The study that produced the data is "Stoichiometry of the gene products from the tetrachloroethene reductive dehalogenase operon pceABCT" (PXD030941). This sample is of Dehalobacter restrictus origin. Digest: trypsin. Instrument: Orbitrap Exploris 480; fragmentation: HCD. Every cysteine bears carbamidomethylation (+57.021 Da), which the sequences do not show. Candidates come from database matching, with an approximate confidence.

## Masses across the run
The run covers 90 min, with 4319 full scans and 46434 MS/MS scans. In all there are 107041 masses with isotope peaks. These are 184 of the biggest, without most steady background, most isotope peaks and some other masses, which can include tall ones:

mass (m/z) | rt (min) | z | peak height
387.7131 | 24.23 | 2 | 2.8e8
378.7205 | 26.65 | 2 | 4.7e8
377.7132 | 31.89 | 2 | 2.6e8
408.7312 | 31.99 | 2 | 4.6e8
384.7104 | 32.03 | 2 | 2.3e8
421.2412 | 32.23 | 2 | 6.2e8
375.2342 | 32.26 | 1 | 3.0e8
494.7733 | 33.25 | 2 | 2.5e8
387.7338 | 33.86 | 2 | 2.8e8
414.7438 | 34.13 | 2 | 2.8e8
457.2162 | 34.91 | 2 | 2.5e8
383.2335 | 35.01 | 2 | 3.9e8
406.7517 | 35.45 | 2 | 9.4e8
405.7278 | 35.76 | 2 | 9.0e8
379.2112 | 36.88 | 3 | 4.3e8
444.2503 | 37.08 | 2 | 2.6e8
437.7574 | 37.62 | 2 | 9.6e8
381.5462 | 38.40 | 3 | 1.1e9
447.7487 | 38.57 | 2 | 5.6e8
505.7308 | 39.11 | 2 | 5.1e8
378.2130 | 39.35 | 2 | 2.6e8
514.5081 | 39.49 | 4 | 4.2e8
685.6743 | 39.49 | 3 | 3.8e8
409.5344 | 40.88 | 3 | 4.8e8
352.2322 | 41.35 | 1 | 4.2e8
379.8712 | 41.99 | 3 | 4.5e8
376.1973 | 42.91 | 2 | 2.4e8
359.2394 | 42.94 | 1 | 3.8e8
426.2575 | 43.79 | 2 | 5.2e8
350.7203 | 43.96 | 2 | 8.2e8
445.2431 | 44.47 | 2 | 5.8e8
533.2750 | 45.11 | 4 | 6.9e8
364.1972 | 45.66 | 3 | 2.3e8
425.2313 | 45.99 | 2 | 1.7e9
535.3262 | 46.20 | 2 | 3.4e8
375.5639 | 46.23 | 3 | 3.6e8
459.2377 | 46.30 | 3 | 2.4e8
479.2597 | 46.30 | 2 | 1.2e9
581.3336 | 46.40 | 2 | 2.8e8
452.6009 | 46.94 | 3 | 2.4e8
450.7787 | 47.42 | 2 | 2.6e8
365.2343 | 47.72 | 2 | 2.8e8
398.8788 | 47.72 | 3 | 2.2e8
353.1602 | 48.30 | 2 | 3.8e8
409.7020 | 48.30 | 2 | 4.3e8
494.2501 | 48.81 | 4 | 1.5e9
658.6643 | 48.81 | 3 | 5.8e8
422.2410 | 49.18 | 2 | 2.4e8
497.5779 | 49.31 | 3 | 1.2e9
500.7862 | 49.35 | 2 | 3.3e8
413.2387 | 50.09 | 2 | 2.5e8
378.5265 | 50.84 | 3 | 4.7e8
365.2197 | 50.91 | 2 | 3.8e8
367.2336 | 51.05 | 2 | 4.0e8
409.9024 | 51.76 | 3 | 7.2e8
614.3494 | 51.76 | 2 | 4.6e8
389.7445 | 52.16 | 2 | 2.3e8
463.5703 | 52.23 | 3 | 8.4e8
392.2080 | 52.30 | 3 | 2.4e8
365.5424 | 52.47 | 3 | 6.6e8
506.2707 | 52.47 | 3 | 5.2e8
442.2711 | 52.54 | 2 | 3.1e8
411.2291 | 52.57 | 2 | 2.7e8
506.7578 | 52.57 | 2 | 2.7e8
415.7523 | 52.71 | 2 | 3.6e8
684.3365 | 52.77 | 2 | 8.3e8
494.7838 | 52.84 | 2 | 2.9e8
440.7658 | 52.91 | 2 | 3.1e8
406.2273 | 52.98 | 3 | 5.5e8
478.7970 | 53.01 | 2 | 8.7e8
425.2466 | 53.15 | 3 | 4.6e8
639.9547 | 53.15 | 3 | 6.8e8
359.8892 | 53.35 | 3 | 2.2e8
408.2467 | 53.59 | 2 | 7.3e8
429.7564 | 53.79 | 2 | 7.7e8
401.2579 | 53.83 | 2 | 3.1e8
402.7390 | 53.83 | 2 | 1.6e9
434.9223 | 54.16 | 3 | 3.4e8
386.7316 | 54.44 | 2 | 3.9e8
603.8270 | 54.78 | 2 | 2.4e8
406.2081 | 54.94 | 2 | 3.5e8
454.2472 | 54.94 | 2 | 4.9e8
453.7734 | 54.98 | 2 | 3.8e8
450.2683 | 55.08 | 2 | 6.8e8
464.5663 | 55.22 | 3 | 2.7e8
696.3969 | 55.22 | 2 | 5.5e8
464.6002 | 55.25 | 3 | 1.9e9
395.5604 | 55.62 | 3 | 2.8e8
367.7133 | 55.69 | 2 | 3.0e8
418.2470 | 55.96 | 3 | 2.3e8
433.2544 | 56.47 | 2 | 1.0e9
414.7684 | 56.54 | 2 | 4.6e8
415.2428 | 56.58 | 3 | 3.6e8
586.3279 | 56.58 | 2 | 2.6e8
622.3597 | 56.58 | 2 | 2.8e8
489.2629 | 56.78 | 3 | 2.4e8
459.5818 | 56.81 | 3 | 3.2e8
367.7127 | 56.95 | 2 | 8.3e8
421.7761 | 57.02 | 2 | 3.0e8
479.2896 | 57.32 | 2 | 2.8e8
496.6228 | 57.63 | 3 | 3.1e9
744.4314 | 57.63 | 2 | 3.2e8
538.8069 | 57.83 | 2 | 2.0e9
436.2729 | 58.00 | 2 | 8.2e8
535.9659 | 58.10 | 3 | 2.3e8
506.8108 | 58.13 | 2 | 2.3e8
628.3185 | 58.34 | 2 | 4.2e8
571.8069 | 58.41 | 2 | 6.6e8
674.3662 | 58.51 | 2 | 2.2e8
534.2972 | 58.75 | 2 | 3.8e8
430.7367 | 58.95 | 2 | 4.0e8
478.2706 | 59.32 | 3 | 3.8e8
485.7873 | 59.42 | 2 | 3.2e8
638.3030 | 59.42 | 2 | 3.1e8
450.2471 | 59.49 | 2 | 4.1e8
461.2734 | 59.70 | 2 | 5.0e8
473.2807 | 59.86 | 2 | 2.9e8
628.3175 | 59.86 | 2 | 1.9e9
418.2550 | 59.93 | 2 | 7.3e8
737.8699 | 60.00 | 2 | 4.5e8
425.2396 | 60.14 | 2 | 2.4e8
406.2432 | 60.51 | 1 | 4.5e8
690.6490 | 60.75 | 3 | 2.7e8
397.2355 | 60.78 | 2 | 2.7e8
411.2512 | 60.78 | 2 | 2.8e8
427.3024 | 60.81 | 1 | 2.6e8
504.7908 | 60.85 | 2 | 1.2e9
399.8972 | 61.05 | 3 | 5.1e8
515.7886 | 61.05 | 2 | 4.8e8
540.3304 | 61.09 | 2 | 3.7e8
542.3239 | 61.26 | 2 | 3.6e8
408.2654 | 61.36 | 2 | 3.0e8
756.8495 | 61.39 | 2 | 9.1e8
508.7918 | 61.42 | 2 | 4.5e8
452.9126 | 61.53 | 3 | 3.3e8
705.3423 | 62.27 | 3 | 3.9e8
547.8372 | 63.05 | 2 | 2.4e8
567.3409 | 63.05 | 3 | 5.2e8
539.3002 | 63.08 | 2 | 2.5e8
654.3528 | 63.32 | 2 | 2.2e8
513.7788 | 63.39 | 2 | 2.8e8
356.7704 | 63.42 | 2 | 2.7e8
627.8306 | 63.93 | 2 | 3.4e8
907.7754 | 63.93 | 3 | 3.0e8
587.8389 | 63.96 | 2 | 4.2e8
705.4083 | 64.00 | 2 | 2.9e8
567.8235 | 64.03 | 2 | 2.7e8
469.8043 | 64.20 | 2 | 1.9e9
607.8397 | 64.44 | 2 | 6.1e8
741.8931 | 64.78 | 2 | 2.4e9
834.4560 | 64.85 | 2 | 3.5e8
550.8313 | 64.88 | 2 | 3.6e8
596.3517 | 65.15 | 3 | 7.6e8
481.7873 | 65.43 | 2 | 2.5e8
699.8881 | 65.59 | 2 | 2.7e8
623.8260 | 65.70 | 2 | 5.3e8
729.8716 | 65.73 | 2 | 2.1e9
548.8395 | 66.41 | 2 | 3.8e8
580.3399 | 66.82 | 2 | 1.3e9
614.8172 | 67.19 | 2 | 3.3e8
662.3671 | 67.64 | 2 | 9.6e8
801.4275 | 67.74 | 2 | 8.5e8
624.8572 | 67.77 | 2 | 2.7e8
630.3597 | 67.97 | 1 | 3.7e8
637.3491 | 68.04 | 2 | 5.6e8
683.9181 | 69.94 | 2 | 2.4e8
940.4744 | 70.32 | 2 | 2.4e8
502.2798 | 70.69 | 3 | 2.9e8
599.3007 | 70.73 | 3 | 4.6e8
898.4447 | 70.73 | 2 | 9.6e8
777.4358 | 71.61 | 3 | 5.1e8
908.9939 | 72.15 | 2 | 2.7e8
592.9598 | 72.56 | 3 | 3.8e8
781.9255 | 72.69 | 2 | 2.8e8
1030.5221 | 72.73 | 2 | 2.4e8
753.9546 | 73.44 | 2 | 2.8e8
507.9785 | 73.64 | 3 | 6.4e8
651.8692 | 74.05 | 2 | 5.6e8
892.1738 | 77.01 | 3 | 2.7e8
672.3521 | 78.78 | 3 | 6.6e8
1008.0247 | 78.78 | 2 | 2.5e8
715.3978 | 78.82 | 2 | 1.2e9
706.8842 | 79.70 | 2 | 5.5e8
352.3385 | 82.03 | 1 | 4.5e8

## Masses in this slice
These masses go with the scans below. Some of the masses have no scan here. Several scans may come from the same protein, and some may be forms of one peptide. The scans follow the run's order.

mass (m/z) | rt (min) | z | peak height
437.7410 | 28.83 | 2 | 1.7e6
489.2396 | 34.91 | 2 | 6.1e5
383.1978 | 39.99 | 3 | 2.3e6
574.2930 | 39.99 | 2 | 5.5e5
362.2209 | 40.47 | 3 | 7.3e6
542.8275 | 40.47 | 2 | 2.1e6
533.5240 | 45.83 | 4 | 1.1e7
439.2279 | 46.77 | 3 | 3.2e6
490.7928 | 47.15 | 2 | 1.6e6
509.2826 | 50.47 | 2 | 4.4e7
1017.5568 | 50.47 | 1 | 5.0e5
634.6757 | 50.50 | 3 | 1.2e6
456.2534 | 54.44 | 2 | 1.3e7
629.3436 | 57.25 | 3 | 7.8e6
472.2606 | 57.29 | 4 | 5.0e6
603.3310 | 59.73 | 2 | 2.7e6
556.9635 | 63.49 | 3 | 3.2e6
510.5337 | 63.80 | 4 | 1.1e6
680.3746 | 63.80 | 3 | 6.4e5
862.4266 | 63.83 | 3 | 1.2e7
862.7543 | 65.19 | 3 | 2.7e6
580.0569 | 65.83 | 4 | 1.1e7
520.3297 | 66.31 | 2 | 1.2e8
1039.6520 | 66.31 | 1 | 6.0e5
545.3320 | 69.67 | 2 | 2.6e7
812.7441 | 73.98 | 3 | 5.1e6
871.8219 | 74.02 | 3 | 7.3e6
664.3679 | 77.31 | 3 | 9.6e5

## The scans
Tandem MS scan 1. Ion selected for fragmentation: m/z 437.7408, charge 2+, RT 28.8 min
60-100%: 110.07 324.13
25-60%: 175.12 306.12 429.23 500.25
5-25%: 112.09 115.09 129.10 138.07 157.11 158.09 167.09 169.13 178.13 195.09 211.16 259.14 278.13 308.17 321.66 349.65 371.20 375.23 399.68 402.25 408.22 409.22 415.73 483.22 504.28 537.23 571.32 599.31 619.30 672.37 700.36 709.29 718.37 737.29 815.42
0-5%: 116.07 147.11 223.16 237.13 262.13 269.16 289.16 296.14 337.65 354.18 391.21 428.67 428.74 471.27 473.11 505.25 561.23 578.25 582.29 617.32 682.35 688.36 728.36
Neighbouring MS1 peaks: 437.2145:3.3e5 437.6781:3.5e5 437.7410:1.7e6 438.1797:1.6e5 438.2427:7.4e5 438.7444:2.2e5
Ion assignments: imm. R-NH3 (112.09), y1-H2O (157.11), y1-NH3 (158.09), y1 (175.12), y2-NH3 (259.14), b3-NH3 (354.18), b3 (371.20), y3 (375.23), precursor-H2O++ (428.74), precursor-NH3++ (429.23), b4-NH3 (483.22), b4 (500.25), y4 (504.28), a5 (571.32), b5-NH3 (582.29), b5 (599.31), y5 (619.30), a6 (672.37), b6-H2O (682.35), b6 (700.36), y6 (718.37)
Rank 1: RVDEVTR
Confidence in the match: 99%
Protein: Stage 0 sporulation protein A homolog (GQ588_07915, A0A857DGW4)

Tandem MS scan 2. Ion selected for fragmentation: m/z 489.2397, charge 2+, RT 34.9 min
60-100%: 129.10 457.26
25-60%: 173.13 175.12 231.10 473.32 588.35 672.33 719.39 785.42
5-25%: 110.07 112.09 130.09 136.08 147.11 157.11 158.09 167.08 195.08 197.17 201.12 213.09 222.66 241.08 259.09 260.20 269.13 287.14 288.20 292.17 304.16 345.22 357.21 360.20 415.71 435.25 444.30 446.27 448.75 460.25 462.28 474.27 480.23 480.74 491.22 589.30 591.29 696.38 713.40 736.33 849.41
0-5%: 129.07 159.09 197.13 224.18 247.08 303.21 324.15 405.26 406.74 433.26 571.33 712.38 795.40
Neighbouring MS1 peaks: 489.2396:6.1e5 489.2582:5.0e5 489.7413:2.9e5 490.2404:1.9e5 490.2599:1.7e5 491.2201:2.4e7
Ion assignments: imm. R-NH3 (112.09), y1-H2O (129.10), y1-NH3 (130.09), y1 (147.11), a2 (231.10), b2-H2O (241.08), b2 (259.09), y2 (303.21), y6++ (360.20), y7-H2O++ (415.71), y4 (473.32), precursor-H2O++ (480.23), y5-NH3 (571.33), y5 (588.35), y6 (719.39)
Rank 1: EEMDGLRK
Confidence in the match: 99%
Protein: Stage 0 sporulation protein A homolog (GQ588_07915, A0A857DGW4)

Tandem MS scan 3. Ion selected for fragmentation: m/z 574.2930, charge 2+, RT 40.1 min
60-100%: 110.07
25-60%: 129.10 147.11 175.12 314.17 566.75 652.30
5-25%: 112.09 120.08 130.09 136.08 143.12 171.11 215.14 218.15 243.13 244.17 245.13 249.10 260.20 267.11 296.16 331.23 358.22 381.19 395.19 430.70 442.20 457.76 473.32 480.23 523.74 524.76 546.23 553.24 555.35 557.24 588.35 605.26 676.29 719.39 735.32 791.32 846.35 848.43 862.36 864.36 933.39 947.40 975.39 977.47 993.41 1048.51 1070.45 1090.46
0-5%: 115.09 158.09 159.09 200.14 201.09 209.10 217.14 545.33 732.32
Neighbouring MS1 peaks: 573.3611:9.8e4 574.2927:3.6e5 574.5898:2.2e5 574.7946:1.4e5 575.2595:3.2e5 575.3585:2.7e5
Against scan 2, the neutral mass is about 170.11 Da heavier. The peaks in common include that scan's y1, y4, y5 and y6.
Ion assignments: imm. R-NH3 (112.09), y1-H2O (129.10), y1-NH3 (130.09), a2 (143.12), y1 (147.11), b2 (171.11), y4 (473.32), y8-H2O++ (480.23), y9++ (524.76), y5 (588.35), y6 (719.39), y7 (848.43), y8 (977.47), y9 (1048.51)
Rank 1: VAEEMDGLRK
Confidence in the match: 99%
Protein: Stage 0 sporulation protein A homolog (GQ588_07915, A0A857DGW4)

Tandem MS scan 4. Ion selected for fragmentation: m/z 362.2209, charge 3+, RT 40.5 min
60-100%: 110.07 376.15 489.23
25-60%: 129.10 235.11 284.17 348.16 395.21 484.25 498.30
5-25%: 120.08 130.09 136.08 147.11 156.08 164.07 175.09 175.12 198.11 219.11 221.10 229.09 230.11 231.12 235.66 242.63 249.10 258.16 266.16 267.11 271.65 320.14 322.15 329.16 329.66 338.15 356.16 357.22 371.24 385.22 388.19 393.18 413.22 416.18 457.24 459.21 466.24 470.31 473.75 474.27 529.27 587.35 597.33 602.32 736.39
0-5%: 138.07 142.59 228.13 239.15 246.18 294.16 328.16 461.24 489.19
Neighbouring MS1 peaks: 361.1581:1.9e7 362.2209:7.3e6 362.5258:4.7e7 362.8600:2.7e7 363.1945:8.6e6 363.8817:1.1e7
Ion assignments: b2-NH3++ (120.08), y1-H2O (129.10), y1-NH3 (130.09), y1 (147.11), b2-NH3 (239.15), y2 (246.18), a3 (357.22), b3 (385.22), y4-NH3 (457.24), a4 (470.31), y4 (474.27), b4 (498.30), y5 (587.35)
Rank 1: VREIINNVK
Confidence in the match: 90%
Protein: Stage 0 sporulation protein A homolog (GQ588_07915, A0A857DGW4)

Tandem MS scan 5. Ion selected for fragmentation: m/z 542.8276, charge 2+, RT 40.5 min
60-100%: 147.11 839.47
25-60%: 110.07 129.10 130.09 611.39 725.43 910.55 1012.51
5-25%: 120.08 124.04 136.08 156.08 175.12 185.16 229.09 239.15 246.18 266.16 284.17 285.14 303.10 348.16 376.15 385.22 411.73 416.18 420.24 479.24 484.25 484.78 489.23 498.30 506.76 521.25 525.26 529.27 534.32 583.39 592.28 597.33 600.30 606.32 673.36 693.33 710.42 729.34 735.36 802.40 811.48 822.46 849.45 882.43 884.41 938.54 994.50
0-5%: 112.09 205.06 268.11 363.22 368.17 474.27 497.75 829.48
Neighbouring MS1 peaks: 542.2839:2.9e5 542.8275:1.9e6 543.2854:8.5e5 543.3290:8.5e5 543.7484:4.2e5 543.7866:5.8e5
The same neutral mass as scan 4, at another charge and at about the same time. Recurring here: that scan's b3, b4, y1, y2 and y4.
Ion assignments: imm. R-NH3 (112.09), y1-H2O (129.10), y1-NH3 (130.09), y1 (147.11), int(NN) (229.09), b2-NH3 (239.15), y2 (246.18), b6++ (363.22), b3 (385.22), b7-NH3++ (411.73), b7++ (420.24), y4 (474.27), y8-NH3++ (484.78), b4 (498.30), precursor-NH3++ (534.32), a5 (583.39), b5 (611.39), b6 (725.43), a7 (811.48), y7 (829.48), b7 (839.47), a8 (910.55), b8 (938.54)
Rank 1: VREIINNVK
Confidence in the match: 99%
Protein: Stage 0 sporulation protein A homolog (GQ588_07915, A0A857DGW4)

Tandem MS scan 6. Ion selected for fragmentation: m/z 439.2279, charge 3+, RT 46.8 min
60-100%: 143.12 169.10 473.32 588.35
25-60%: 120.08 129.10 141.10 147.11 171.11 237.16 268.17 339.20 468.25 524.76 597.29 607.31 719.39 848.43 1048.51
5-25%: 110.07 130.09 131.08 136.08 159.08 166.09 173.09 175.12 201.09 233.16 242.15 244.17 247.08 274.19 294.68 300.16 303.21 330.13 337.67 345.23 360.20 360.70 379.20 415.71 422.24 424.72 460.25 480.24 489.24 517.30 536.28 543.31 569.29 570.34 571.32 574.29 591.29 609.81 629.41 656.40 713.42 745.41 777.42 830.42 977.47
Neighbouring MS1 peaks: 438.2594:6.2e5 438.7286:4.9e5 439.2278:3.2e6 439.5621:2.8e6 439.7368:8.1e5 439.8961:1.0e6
Against scan 3, this peptide measures about 168.09 Da heavier. Shared peaks include that scan's y1, y4, y5, y6, y7, y8, y9 and y9++. Moved by the same mass: that scan's b2 to 339.20 (b4 here).
Ion assignments: y1-H2O (129.10), y1-NH3 (130.09), a2 (141.10), int(AV-CO) (143.12), y1 (147.11), b2 (169.10), int(AV) (171.11), int(AE-CO) (173.09), int(AE) (201.09), y4++ (237.16), int(AVA) (242.15), int(MD) (247.08), b3 (268.17), y5++ (294.68), int(VAE) (300.16), y2 (303.21), int(AEE) (330.13), b4 (339.20), y6++ (360.20), y7-H2O++ (415.71), y7++ (424.72), b5 (468.25), y4 (473.32), y8-H2O++ (480.24), y8++ (489.24), y9++ (524.76), a6 (569.29), y5-H2O (570.34), y5-NH3 (571.32), y10++ (574.29), y5 (588.35), b6 (597.29), y11++ (609.81), y6 (719.39), y7-H2O (830.42), y7 (848.43), y8 (977.47), y9 (1048.51)
Rank 1: PAVAEEMDGLRK
Confidence in the match: 99%
Protein: Stage 0 sporulation protein A homolog (GQ588_07915, A0A857DGW4)

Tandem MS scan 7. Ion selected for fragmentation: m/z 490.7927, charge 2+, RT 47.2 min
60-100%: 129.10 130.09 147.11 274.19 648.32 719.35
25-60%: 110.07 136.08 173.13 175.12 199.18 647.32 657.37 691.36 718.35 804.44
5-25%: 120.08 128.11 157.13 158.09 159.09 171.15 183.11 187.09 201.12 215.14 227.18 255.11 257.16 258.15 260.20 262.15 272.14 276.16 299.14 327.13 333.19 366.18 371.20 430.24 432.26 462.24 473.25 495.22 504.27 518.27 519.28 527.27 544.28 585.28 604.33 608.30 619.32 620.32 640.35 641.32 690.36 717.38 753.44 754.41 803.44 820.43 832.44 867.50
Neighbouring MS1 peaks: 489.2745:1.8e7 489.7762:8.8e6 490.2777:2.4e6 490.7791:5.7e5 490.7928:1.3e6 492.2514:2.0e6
Ion assignments: imm. H (110.07), y1-H2O (129.10), y1-NH3 (130.09), y1 (147.11), a2 (199.18), b2 (227.18), y2-H2O (258.15), y2 (276.16), int(IHD) (366.18), int(HDLE) (495.22), y4 (504.27), y5 (641.32), y6 (754.41), y7 (867.50)
Rank 1: IIIHDLEK
Confidence in the match: 99%
Protein: Helix-turn-helix domain-containing protein (GQ588_04445, A0A857DHG2)
Another precursor seems to contribute: DRVFEAIK, charge 2, m/z 489.27; its peaks: y2 (260.20), b2 (272.14), b3 (371.20), b4 (518.27), b5 (647.32), b6 (718.35)

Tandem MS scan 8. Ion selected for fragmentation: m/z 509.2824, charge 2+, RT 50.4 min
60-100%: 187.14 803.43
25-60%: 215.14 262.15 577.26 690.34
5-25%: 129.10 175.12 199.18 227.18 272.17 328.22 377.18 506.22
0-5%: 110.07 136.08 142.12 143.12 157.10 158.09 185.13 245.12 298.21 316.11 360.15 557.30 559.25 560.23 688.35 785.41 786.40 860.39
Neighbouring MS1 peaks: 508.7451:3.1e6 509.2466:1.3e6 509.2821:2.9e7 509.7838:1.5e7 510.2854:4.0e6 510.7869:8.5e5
Ion assignments: y1-NH3 (158.09), y1 (175.12), int(IA) (185.13), a2 (187.14), int(IL-CO) (199.18), b2 (215.14), int(IL) (227.18), y2-NH3 (245.12), y2 (262.15), int(LIA) (298.21), int(AED) (316.11), b3 (328.22), y3-NH3 (360.15), y3 (377.18), y4 (506.22), y5-H2O (559.25), y5-NH3 (560.23), y5 (577.26), y6 (690.34), y7-H2O (785.41), y7-NH3 (786.40), y7 (803.43)
Rank 1: TILIAEDSR
Confidence in the match: 99%
Protein: Stage 0 sporulation protein A homolog (GQ588_07915, A0A857DGW4)

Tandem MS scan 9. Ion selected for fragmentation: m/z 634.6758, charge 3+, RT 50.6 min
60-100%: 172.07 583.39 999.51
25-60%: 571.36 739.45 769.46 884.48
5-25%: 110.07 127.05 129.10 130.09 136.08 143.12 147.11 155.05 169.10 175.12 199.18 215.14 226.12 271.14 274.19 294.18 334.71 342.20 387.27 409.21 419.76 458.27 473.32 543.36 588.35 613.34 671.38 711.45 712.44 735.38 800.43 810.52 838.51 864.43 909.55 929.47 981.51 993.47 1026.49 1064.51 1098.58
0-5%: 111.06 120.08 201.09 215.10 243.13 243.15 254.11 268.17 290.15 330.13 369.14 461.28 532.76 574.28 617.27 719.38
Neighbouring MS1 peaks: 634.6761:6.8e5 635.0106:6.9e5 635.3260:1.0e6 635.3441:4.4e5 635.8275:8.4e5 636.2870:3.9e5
Relative to scan 6, the neutral mass is about 586.34 Da heavier. Recurring here: that scan's y1, y4 and y5.
Ion assignments: y1-H2O (129.10), y1-NH3 (130.09), y1 (147.11), int(PAV) (268.17), int(AEE) (330.13), b6++ (334.71), b8++ (419.76), b4 (458.27), y4 (473.32), y9++ (532.76), a5 (543.36), b5 (571.36), y5 (588.35), precursor-CH4SO+++ (613.34), y6-CH4SO (671.38), a7 (711.45), y6 (735.38), b7 (739.45), y7-CH4SO (800.43), a8 (810.52), b8 (838.51), y7 (864.43), b9 (909.55), y8-CH4SO (929.47), y8 (993.47), y9 (1064.51)
Rank 1: RLSTIPAVAEEM(ox)DGLRK
Confidence in the match: 99%
Protein: Stage 0 sporulation protein A homolog (GQ588_07915, A0A857DGW4)

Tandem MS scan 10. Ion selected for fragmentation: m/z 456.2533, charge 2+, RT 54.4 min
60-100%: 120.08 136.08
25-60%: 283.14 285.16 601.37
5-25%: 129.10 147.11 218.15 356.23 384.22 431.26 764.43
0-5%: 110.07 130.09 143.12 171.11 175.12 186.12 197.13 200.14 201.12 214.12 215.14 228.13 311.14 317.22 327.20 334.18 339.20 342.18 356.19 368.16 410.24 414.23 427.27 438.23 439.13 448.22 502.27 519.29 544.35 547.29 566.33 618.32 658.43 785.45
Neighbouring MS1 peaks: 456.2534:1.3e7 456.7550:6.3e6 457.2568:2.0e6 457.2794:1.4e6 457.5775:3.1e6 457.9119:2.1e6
Ion assignments: imm. F (120.08), y1-H2O (129.10), y1-NH3 (130.09), imm. Y (136.08), int(GI-CO) (143.12), y1 (147.11), int(GI) (171.11), int(NV-CO) (186.12), y2-H2O (200.14), y2-NH3 (201.12), int(NV) (214.12), y2 (218.15), int(IN) (228.13), a2 (283.14), int(GIN) (285.16), b2 (311.14), y3 (317.22), int(INV) (327.20), int(YGI) (334.18), b3 (368.16), int(GINV) (384.22), y4-NH3 (414.23), y4 (431.26), int(YGIN) (448.22), y5 (544.35), y6 (601.37), y7 (764.43)
Rank 1: FYGINVAK
Confidence in the match: 99%
Protein: Stage 0 sporulation protein A homolog (GQ588_07915, A0A857DGW4)

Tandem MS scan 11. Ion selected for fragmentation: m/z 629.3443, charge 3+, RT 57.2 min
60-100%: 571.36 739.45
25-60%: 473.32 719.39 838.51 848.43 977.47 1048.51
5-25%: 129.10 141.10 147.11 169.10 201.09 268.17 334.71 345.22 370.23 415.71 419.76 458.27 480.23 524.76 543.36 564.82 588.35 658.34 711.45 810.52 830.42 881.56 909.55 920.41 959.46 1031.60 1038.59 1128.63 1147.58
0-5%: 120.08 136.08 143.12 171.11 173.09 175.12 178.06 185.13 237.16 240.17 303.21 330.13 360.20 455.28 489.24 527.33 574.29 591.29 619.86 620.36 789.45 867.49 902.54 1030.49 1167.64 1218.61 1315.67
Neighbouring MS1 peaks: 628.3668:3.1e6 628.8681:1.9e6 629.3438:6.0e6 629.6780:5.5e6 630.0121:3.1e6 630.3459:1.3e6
Compared with scan 9, this peptide measures about 15.99 Da lighter. The peaks in common include that scan's b6++, b7, b8, b8++, b9, y1, y4 and y5. Shifted by that mass, divided by the ion's charge: scan 9's y6 to 719.39, y7 to 848.43, y8 to 977.47, y9 to 1048.51, y9++ to 524.76.
Ion assignments: y1-H2O (129.10), int(PA-CO) (141.10), int(AV-CO) (143.12), y1 (147.11), int(PA) (169.10), int(AV) (171.11), int(AE-CO) (173.09), int(AE) (201.09), y4++ (237.16), int(PAV) (268.17), y2 (303.21), int(AEE) (330.13), b6++ (334.71), y6++ (360.20), b7++ (370.23), y7-H2O++ (415.71), b8++ (419.76), b9++ (455.28), b4 (458.27), y4 (473.32), y8-H2O++ (480.23), y8++ (489.24), y9++ (524.76), a5 (543.36), b5 (571.36), y10++ (574.29), y5 (588.35), y12++ (658.34), a7 (711.45), y6 (719.39), b7 (739.45), a8 (810.52), y7-H2O (830.42), b8 (838.51), y7 (848.43), a9 (881.56), b9 (909.55), y8-H2O (959.46), y8 (977.47), y9-H2O (1030.49), b10 (1038.59), y9 (1048.51), y10 (1147.58), b11 (1167.64), y11 (1218.61), y12 (1315.67)
Rank 1: RLSTIPAVAEEMDGLRK
Confidence in the match: 99%
Protein: Stage 0 sporulation protein A homolog (GQ588_07915, A0A857DGW4)

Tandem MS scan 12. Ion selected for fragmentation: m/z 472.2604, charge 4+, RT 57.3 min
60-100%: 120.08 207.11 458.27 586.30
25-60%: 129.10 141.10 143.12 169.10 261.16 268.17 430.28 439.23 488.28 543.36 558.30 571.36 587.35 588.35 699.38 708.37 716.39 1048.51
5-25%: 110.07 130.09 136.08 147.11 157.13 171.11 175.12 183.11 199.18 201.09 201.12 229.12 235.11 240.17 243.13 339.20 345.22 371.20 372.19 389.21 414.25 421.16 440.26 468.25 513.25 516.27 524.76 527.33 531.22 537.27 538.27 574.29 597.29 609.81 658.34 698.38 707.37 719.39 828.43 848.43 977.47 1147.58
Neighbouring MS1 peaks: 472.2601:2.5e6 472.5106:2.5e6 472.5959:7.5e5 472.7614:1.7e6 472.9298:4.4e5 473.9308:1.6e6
Same neutral mass as scan 11, at another charge and at about the same time. The peaks in common include that scan's y6, y7, y8, y9, y9++, y10, y10++ and y12++.
Ion assignments: y1-H2O (129.10), y1-NH3 (130.09), y1 (147.11), int(PAV) (268.17), int(PAVA) (339.20), a4 (430.28), y12+++ (439.23), b4-H2O (440.26), b4 (458.27), int(PAVAE) (468.25), y9++ (524.76), a5 (543.36), b5 (571.36), y10++ (574.29), y5 (588.35), int(PAVAEE) (597.29), y11++ (609.81), y12++ (658.34), y6 (719.39), y7 (848.43), y8 (977.47), y9 (1048.51), y10 (1147.58)
Rank 1: RLSTIPAVAEEMDGLRK
Confidence in the match: 99%
Protein: Stage 0 sporulation protein A homolog (GQ588_07915, A0A857DGW4)

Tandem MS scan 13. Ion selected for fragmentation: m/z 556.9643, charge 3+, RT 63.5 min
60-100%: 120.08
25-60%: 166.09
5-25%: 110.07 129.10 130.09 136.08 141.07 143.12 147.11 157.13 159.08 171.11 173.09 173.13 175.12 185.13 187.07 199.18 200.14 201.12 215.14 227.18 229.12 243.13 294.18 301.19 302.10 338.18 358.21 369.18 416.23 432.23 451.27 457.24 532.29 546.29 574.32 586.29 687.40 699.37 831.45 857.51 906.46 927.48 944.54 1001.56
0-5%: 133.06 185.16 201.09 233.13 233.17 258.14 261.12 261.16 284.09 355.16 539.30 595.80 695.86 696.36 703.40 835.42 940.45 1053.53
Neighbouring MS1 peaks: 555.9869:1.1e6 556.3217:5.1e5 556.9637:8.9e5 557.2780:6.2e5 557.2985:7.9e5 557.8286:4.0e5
Ion assignments: imm. H (110.07), imm. F (120.08), imm. Y (136.08), y1 (166.09), a2 (173.13), b2 (201.12), y2-H2O (261.16), b3 (338.18), b8++ (416.23), b4 (451.27), b10++ (546.29), b13++ (695.86), b13++ M+1 (696.36), b8 (831.45)
Rank 1: VTHLVGSHPYIEGLF
Confidence in the match: 99%
Protein: Stage 0 sporulation protein A homolog (GQ588_07915, A0A857DGW4)

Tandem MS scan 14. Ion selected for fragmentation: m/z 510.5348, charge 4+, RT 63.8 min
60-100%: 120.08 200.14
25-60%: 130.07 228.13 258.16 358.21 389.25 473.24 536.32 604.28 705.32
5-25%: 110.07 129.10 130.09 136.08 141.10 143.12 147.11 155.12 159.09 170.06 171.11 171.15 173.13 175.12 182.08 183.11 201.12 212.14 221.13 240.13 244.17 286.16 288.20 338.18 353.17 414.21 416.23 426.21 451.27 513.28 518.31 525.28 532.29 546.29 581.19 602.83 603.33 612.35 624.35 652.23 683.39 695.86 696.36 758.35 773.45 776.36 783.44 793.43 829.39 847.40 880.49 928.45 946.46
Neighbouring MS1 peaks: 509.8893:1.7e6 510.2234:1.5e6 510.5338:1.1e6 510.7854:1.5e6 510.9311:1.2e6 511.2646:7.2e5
Compared with scan 13, this peptide measures about 370.24 Da heavier. Recurring here: scan 13's b2, b3, b4, b8++, b10++ and b13++. Shifted by that mass: scan 13's y1 to 536.32 (y4 here).
Ion assignments: imm. H (110.07), imm. F (120.08), imm. Y (136.08), a2 (173.13), y1 (175.12), b2-H2O (183.11), b2 (201.12), y2 (288.20), b3 (338.18), y3 (389.25), b8++ (416.23), b4 (451.27), y4-H2O (518.31), y4 (536.32), b10++ (546.29), b11++ (602.83), b11++ M+1 (603.33), b13++ (695.86), b13++ M+1 (696.36)
Rank 1: VTHLVGSHPYIEGLFTLR
Confidence in the match: 99%
Protein: Stage 0 sporulation protein A homolog (GQ588_07915, A0A857DGW4)

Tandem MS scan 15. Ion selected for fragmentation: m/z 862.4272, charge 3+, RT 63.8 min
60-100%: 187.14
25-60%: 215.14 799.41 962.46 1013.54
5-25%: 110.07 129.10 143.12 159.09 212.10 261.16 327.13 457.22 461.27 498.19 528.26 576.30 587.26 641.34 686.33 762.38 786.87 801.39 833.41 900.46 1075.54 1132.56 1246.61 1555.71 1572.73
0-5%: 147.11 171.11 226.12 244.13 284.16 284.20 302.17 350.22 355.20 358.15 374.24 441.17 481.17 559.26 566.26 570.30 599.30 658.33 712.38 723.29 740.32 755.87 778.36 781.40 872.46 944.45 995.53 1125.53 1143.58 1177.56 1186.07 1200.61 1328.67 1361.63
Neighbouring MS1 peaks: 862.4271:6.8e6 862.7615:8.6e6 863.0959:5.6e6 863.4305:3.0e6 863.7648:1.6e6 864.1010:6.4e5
Ion assignments: imm. H (110.07), y1-H2O (129.10), int(GL-CO) (143.12), y1 (147.11), imm. W (159.09), int(GL) (171.11), a2 (187.14), int(PN) (212.10), b2 (215.14), y2-NH3 (244.13), y2 (261.16), b3-H2O (284.16), b3 (302.17), int(PND) (327.13), int(HVI) (350.22), b4-H2O (355.20), int(GYH) (358.15), y3 (374.24), int(PNDN) (441.17), int(GYHV) (457.22), y4 (461.27), int(PNDNG) (498.19), y5 (576.30), b15++ (755.87), y6 (762.38), y14-NH3++ (778.36), y14++ (786.87), b8 (801.39), y7 (833.41), a9 (872.46), b9 (900.46), y8-H2O (944.45), y8 (962.46), b10-H2O (995.53), b10 (1013.54), y9 (1075.54), y10 (1132.56), y22-NH3++ (1177.56), y22++ (1186.07), y11 (1246.61), y12 (1361.63), y14-NH3 (1555.71), y14 (1572.73)
Rank 1: TLSAAGYHVIPNDNGLEAWDSLNK
Confidence in the match: 99%
Protein: Stage 0 sporulation protein A homolog (GQ588_07915, A0A857DGW4)

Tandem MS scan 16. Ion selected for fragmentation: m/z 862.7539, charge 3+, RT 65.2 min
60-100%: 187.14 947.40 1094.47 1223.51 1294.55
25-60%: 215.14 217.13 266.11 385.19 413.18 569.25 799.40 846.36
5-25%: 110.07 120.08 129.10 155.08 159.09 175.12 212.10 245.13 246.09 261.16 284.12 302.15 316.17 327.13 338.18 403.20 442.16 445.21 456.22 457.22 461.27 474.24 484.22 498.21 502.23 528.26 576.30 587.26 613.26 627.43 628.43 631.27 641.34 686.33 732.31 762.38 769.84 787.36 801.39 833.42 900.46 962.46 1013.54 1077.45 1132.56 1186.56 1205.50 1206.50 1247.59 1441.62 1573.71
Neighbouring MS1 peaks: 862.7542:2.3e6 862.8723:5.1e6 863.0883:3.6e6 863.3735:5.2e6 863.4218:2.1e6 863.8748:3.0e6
Against scan 15, the neutral mass is about 0.98 Da heavier. Shared peaks include scan 15's b10, y2, y4, y5, y6, y7, y8 and y10. Moved by the same mass, divided by the ion's charge: scan 15's y11 to 1247.59, y14 to 1573.71, y14++ to 787.36, y22++ to 1186.56.
Ion assignments: imm. H (110.07), y1-H2O (129.10), imm. W (159.09), a2 (187.14), b2 (215.14), y2 (261.16), int(PND) (327.13), int(PNDN(deam)) (442.16), int(GYHV) (457.22), y4 (461.27), int(WDSL) (502.23), y5 (576.30), y6 (762.38), y14++ (787.36), b8 (801.39), y7 (833.42), b9 (900.46), y8 (962.46), b10 (1013.54), y10 (1132.56), y22++ (1186.56), y11 (1247.59), y14 (1573.71)
Rank 1: TLSAAGYHVIPNDN(deam)GLEAWDSLNK
Confidence in the match: 95%
Protein: Stage 0 sporulation protein A homolog (GQ588_07915, A0A857DGW4)

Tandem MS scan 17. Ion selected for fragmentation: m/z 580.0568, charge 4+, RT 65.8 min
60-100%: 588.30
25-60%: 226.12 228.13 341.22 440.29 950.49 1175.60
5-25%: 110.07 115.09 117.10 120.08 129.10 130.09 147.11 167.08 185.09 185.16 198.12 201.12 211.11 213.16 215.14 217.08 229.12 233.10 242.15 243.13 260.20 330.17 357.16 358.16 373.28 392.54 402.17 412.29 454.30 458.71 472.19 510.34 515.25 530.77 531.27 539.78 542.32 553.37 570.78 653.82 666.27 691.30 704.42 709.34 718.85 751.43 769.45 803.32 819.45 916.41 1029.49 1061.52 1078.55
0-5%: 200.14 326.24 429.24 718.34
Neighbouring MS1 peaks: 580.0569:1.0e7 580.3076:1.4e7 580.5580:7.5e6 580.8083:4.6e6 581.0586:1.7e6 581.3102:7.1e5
Ion assignments: imm. H (110.07), y1-H2O (129.10), y1-NH3 (130.09), y1 (147.11), int(LV-CO) (185.16), int(PQ-CO) (198.12), a2 (200.14), int(DI-CO) (201.12), b2-NH3 (211.11), int(LV) (213.16), int(IT) (215.14), int(TD) (217.08), int(PQ) (226.12), b2 (228.13), int(DI) (229.12), int(QL) (242.15), int(IE) (243.13), y2 (260.20), int(LVI) (326.24), int(ITD) (330.17), b3 (341.22), int(MPQ) (357.16), int(DIE) (358.16), y3 (373.28), y10+++ (392.54), a4 (412.29), int(VITD) (429.24), b4 (440.29), int(QLVI) (454.30), int(PQMD) (472.19), y4 (510.34), y9-H2O++ (530.77), y9-NH3++ (531.27), y9++ (539.78), b5 (553.37), y10++ (588.30), y11++ (653.82), int(PQMDGH) (666.27), y6 (704.42), y12-H2O++ (709.34), y12++ (718.34), y12++ M+1 (718.85), b7-H2O (751.43), b7 (769.45), y7 (819.45), y8 (950.49), y9-NH3 (1061.52), y9 (1078.55), y10 (1175.60)
Rank 1: VQLVITDIEMPQMDGHHLIK
Confidence in the match: 99%
Protein: Stage 0 sporulation protein A homolog (GQ588_07915, A0A857DGW4)

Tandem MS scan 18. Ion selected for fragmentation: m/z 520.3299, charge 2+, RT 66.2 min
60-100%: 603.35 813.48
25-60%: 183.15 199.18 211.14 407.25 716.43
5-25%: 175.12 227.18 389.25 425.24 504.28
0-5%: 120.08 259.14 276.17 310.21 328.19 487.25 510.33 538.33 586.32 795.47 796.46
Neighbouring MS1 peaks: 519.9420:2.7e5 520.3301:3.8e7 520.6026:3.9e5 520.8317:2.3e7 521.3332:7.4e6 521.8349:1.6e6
Ion assignments: y1 (175.12), int(IP-CO) (183.15), a2 (199.18), int(IP) (211.14), b2 (227.18), y2-NH3 (259.14), y2 (276.17), int(PLV) (310.21), int(LVD) (328.19), y3 (389.25), y7++ (407.25), int(PLVD) (425.24), y4-NH3 (487.25), y4 (504.28), int(PLVDL) (538.33), y5-NH3 (586.32), y5 (603.35), y6 (716.43), y7-H2O (795.47), y7-NH3 (796.46), y7 (813.48)
Rank 1: IIPLVDLTR
Confidence in the match: 99%
Protein: Stage 0 sporulation protein A homolog (GQ588_07915, A0A857DGW4)

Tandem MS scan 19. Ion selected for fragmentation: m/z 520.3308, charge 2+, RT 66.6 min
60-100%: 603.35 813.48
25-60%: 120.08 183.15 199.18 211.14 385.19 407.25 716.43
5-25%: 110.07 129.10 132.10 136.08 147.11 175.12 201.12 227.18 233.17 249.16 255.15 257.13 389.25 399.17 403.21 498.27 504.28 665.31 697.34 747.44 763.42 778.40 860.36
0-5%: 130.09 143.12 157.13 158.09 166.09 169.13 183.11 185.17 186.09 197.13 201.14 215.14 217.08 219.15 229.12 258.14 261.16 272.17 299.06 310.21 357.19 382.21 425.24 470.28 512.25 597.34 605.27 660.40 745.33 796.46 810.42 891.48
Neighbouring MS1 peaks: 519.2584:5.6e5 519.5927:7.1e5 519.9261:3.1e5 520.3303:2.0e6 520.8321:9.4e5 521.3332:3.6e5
Same precursor as scan 18 and at about the same time. Recurring here: scan 18's b2, y1, y3, y4, y5, y6, y7 and y7++.
Ion assignments: y1-NH3 (158.09), y1 (175.12), int(IP-CO) (183.15), int(LT-H2O) (197.13), a2 (199.18), int(DL-CO) (201.12), int(IP) (211.14), int(LT) (215.14), b2 (227.18), int(DL) (229.12), int(PLV) (310.21), y3 (389.25), y7++ (407.25), int(PLVD) (425.24), y4 (504.28), y5 (603.35), y6 (716.43), y7-NH3 (796.46), y7 (813.48)
Rank 1: IIPLVDLTR
Confidence in the match: 95%
Protein: Stage 0 sporulation protein A homolog (GQ588_07915, A0A857DGW4)

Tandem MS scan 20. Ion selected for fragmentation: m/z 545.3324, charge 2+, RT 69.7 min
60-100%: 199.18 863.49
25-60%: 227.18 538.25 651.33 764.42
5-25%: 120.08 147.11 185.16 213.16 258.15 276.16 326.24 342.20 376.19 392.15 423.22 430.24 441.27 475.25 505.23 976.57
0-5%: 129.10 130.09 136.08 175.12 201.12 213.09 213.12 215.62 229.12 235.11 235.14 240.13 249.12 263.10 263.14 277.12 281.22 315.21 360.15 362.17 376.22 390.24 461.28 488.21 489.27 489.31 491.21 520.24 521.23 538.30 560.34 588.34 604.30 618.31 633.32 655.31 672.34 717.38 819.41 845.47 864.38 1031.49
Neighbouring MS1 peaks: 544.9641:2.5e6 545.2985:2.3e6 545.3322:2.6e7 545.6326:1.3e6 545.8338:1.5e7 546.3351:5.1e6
Ion assignments: imm. F (120.08), y1-H2O (129.10), y1-NH3 (130.09), y1 (147.11), int(IV-CO) (185.16), a2 (199.18), int(ID-CO) (201.12), int(IV) (213.16), b2 (227.18), int(ID) (229.12), int(DF-CO) (235.11), int(FE-CO) (249.12), y2-H2O (258.15), int(DF) (263.10), y2 (276.16), int(FE) (277.12), b3 (326.24), int(LID) (342.20), int(IDF) (376.19), int(DFE) (392.15), y3 (423.22), int(VLID) (441.27), int(LIDF) (489.27), int(IDFE) (505.23), y4-H2O (520.24), y4-NH3 (521.23), y4 (538.25), y5-H2O (633.32), y5 (651.33), y6 (764.42), y7-H2O (845.47), y7 (863.49), y8 (976.57)
Rank 1: IIVLIDFEK
Confidence in the match: 99%
Protein: Stage 0 sporulation protein A homolog (GQ588_07915, A0A857DGW4)
Another precursor seems to contribute: LIYVIPDFQNPTGR, charge 3, m/z 544.96; its peaks: y1 (175.12), b3 (390.24), y4 (430.24), b4 (489.31), y6 (672.34), y7 (819.41), y9 (1031.49)

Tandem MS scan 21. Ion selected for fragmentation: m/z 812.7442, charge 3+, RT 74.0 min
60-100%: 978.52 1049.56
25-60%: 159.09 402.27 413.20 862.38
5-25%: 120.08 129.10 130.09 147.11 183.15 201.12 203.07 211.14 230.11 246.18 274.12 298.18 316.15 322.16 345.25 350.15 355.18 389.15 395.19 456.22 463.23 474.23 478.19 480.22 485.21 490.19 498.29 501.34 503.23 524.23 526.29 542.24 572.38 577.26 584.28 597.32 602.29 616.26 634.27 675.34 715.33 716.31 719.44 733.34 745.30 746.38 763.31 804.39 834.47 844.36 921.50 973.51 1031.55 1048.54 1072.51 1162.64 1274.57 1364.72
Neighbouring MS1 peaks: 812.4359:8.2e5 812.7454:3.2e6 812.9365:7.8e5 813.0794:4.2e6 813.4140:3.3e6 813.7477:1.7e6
Ion assignments: imm. F (120.08), y1-H2O (129.10), y1-NH3 (130.09), y1 (147.11), imm. W (159.09), int(PL-CO) (183.15), int(LS) (201.12), int(SD) (203.07), int(PL) (211.14), int(TQ) (230.11), y2 (246.18), int(SW) (274.12), int(PLS) (298.18), int(LSD) (316.15), y3 (345.25), b3-H2O (355.18), int(QME) (389.15), y4 (402.27), int(PLSD) (413.20), b4-H2O (456.22), b4 (474.23), int(TQME) (490.19), y5 (501.34), int(SWTQ) (503.23), int(PLSDI) (526.29), y6 (572.38), b5-H2O (584.28), int(PLSDIA) (597.32), b5 (602.29), b6-H2O (715.33), b6-NH3 (716.31), y7 (719.44), b6 (733.34), y8 (834.47), b7-H2O (844.36), b7 (862.38), y9 (921.50), y10 (978.52), y11-H2O (1031.55), y11 (1049.56), b9 (1072.51), y12 (1162.64), b11 (1274.57)
Rank 1: VSWTQMEPLSDIAGSDFAVGVVK
Confidence in the match: 99%
Protein: Stage 0 sporulation protein A homolog (GQ588_07915, A0A857DGW4)

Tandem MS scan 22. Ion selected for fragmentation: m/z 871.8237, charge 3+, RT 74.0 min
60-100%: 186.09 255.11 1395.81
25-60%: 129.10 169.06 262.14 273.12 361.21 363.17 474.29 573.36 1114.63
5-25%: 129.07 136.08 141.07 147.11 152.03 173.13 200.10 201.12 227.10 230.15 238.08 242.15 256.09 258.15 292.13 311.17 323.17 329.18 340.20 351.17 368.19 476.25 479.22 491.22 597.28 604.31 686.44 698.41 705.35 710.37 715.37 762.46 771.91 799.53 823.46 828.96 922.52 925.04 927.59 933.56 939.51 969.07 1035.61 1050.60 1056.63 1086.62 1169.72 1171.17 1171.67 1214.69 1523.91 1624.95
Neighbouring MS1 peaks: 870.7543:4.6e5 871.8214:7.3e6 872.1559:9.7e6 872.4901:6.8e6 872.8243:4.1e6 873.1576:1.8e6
Ion assignments: int(GA) (129.07), y1-H2O (129.10), imm. Y (136.08), y1 (147.11), b2-NH3 (169.06), int(SL-CO) (173.13), b2 (186.09), int(AQ) (200.10), int(SL) (201.12), int(PE) (227.10), int(TK) (230.15), int(QI) (242.15), b3-H2O (255.11), b3-NH3 (256.09), int(SLG) (258.15), y2 (262.14), b3 (273.12), int(GAY) (292.13), int(QSL-H2O) (311.17), int(QSL) (329.18), y3 (361.21), int(YAQ) (363.17), b4-H2O (368.19), y4 (474.29), int(YAQI) (476.25), y5 (573.36), y6 (686.44), y12++ (698.41), int(PEIEQL) (710.37), y13++ (762.46), y7 (799.53), y16-NH3++ (925.04), y8 (927.59), y16++ (933.56), y17++ (969.07), y18++ (1050.60), y9 (1056.63), y20++ (1114.63), y10 (1169.72), y21++ (1171.17), y21++ M+1 (1171.67), y22++ (1214.69), y12 (1395.81), y13 (1523.91), y14 (1624.95)
Rank 1: GQSLGAYAQITKPEIEQLIVLVDK
Confidence in the match: 99%
Protein: Stage 0 sporulation protein A homolog (GQ588_07915, A0A857DGW4)

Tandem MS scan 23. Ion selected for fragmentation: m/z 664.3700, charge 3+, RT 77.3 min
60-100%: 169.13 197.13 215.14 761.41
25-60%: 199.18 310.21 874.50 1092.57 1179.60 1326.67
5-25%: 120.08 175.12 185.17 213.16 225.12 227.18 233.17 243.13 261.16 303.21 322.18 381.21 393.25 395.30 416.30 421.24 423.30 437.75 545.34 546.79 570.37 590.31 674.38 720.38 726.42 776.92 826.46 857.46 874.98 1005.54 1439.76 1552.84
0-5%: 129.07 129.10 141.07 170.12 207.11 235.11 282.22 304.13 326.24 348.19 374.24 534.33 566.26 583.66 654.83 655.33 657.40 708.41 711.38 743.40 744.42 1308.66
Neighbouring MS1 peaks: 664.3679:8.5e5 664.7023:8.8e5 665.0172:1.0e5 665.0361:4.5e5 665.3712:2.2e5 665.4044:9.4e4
Ion assignments: imm. F (120.08), int(PV-CO) (169.13), y1 (175.12), int(VI-CO) (185.17), int(PV) (197.13), int(II-CO) (199.18), int(FS-CO) (207.11), int(VI) (213.16), a2 (215.14), b2-H2O (225.12), int(II) (227.18), int(IF-CO) (233.17), int(FS) (235.11), b2 (243.13), int(IF) (261.16), y2 (303.21), int(LPV) (310.21), b3-H2O (322.18), int(VII) (326.24), int(IFS) (348.19), int(IIF) (374.24), y6++ (381.21), y3 (416.30), b4-H2O (421.24), int(LPVI) (423.30), y7++ (437.75), b5-H2O (534.33), y4 (545.34), y9++ (546.79), int(PVIIF) (570.37), y15+++ (583.66), y10++ (590.31), y11-H2O++ (654.83), y11-H2O++ M+1 (655.33), int(PVIIFS) (657.40), y5 (674.38), y12-H2O++ (711.38), y12++ (720.38), y6-H2O (743.40), y6 (761.41), y13++ (776.92), y14++ (826.46), y7 (874.50), y15++ (874.98), y8 (1005.54), y9 (1092.57), y10 (1179.60), y11-H2O (1308.66), y11 (1326.67), y12 (1439.76), y13 (1552.84)
Rank 1: ELPVIIFSSMISEELKR
Confidence in the match: 99%
Protein: Stage 0 sporulation protein A homolog (GQ588_07915, A0A857DGW4)

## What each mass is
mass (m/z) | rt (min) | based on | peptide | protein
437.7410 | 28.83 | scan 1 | RVDEVTR | Stage 0 sporulation protein A homolog (A0A857DGW4)
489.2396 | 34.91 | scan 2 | EEMDGLRK | Stage 0 sporulation protein A homolog (A0A857DGW4)
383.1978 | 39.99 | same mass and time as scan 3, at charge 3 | VAEEMDGLRK | Stage 0 sporulation protein A homolog (A0A857DGW4)
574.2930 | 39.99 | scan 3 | VAEEMDGLRK | Stage 0 sporulation protein A homolog (A0A857DGW4)
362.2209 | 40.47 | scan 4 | VREIINNVK | Stage 0 sporulation protein A homolog (A0A857DGW4)
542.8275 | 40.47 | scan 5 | VREIINNVK | Stage 0 sporulation protein A homolog (A0A857DGW4)
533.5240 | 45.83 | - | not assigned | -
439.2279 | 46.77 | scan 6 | PAVAEEMDGLRK | Stage 0 sporulation protein A homolog (A0A857DGW4)
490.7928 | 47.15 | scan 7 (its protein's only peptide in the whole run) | IIIHDLEK | Helix-turn-helix domain-containing protein (A0A857DHG2) (rests on one peptide)
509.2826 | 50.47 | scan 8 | TILIAEDSR | Stage 0 sporulation protein A homolog (A0A857DGW4)
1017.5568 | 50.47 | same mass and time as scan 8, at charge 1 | TILIAEDSR | Stage 0 sporulation protein A homolog (A0A857DGW4)
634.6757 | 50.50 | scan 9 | RLSTIPAVAEEM(ox)DGLRK | Stage 0 sporulation protein A homolog (A0A857DGW4)
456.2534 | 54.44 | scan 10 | FYGINVAK | Stage 0 sporulation protein A homolog (A0A857DGW4)
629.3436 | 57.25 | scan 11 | RLSTIPAVAEEMDGLRK | Stage 0 sporulation protein A homolog (A0A857DGW4)
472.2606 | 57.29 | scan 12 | RLSTIPAVAEEMDGLRK | Stage 0 sporulation protein A homolog (A0A857DGW4)
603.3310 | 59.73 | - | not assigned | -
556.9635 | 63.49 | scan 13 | VTHLVGSHPYIEGLF | Stage 0 sporulation protein A homolog (A0A857DGW4)
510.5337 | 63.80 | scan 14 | VTHLVGSHPYIEGLFTLR | Stage 0 sporulation protein A homolog (A0A857DGW4)
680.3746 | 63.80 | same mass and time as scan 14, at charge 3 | VTHLVGSHPYIEGLFTLR | Stage 0 sporulation protein A homolog (A0A857DGW4)
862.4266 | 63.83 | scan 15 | TLSAAGYHVIPNDNGLEAWDSLNK | Stage 0 sporulation protein A homolog (A0A857DGW4)
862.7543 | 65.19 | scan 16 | TLSAAGYHVIPNDN(deam)GLEAWDSLNK | Stage 0 sporulation protein A homolog (A0A857DGW4)
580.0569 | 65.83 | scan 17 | VQLVITDIEMPQMDGHHLIK | Stage 0 sporulation protein A homolog (A0A857DGW4)
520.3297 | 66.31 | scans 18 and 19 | IIPLVDLTR | Stage 0 sporulation protein A homolog (A0A857DGW4)
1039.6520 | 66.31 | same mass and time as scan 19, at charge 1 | IIPLVDLTR | Stage 0 sporulation protein A homolog (A0A857DGW4)
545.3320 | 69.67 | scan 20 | IIVLIDFEK | Stage 0 sporulation protein A homolog (A0A857DGW4)
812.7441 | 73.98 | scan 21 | VSWTQMEPLSDIAGSDFAVGVVK | Stage 0 sporulation protein A homolog (A0A857DGW4)
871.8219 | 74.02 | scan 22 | GQSLGAYAQITKPEIEQLIVLVDK | Stage 0 sporulation protein A homolog (A0A857DGW4)
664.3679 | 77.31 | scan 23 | ELPVIIFSSMISEELKR | Stage 0 sporulation protein A homolog (A0A857DGW4)

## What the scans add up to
- Scans 1, 2, 3, 4, 5, 6, 8, 9, 10, 11, 12, 13, 14, 15, 16, 17, 18, 19, 20, 21, 22 and 23: 17 peptides of Stage 0 sporulation protein A homolog (GQ588_07915, A0A857DGW4). These scans cover residues 27-61, 64-72, 99-105, 109-131, 136-144, 156-172, 175-183, 192-215, 227-246, 256-272 and 274-297 of its 301 residues.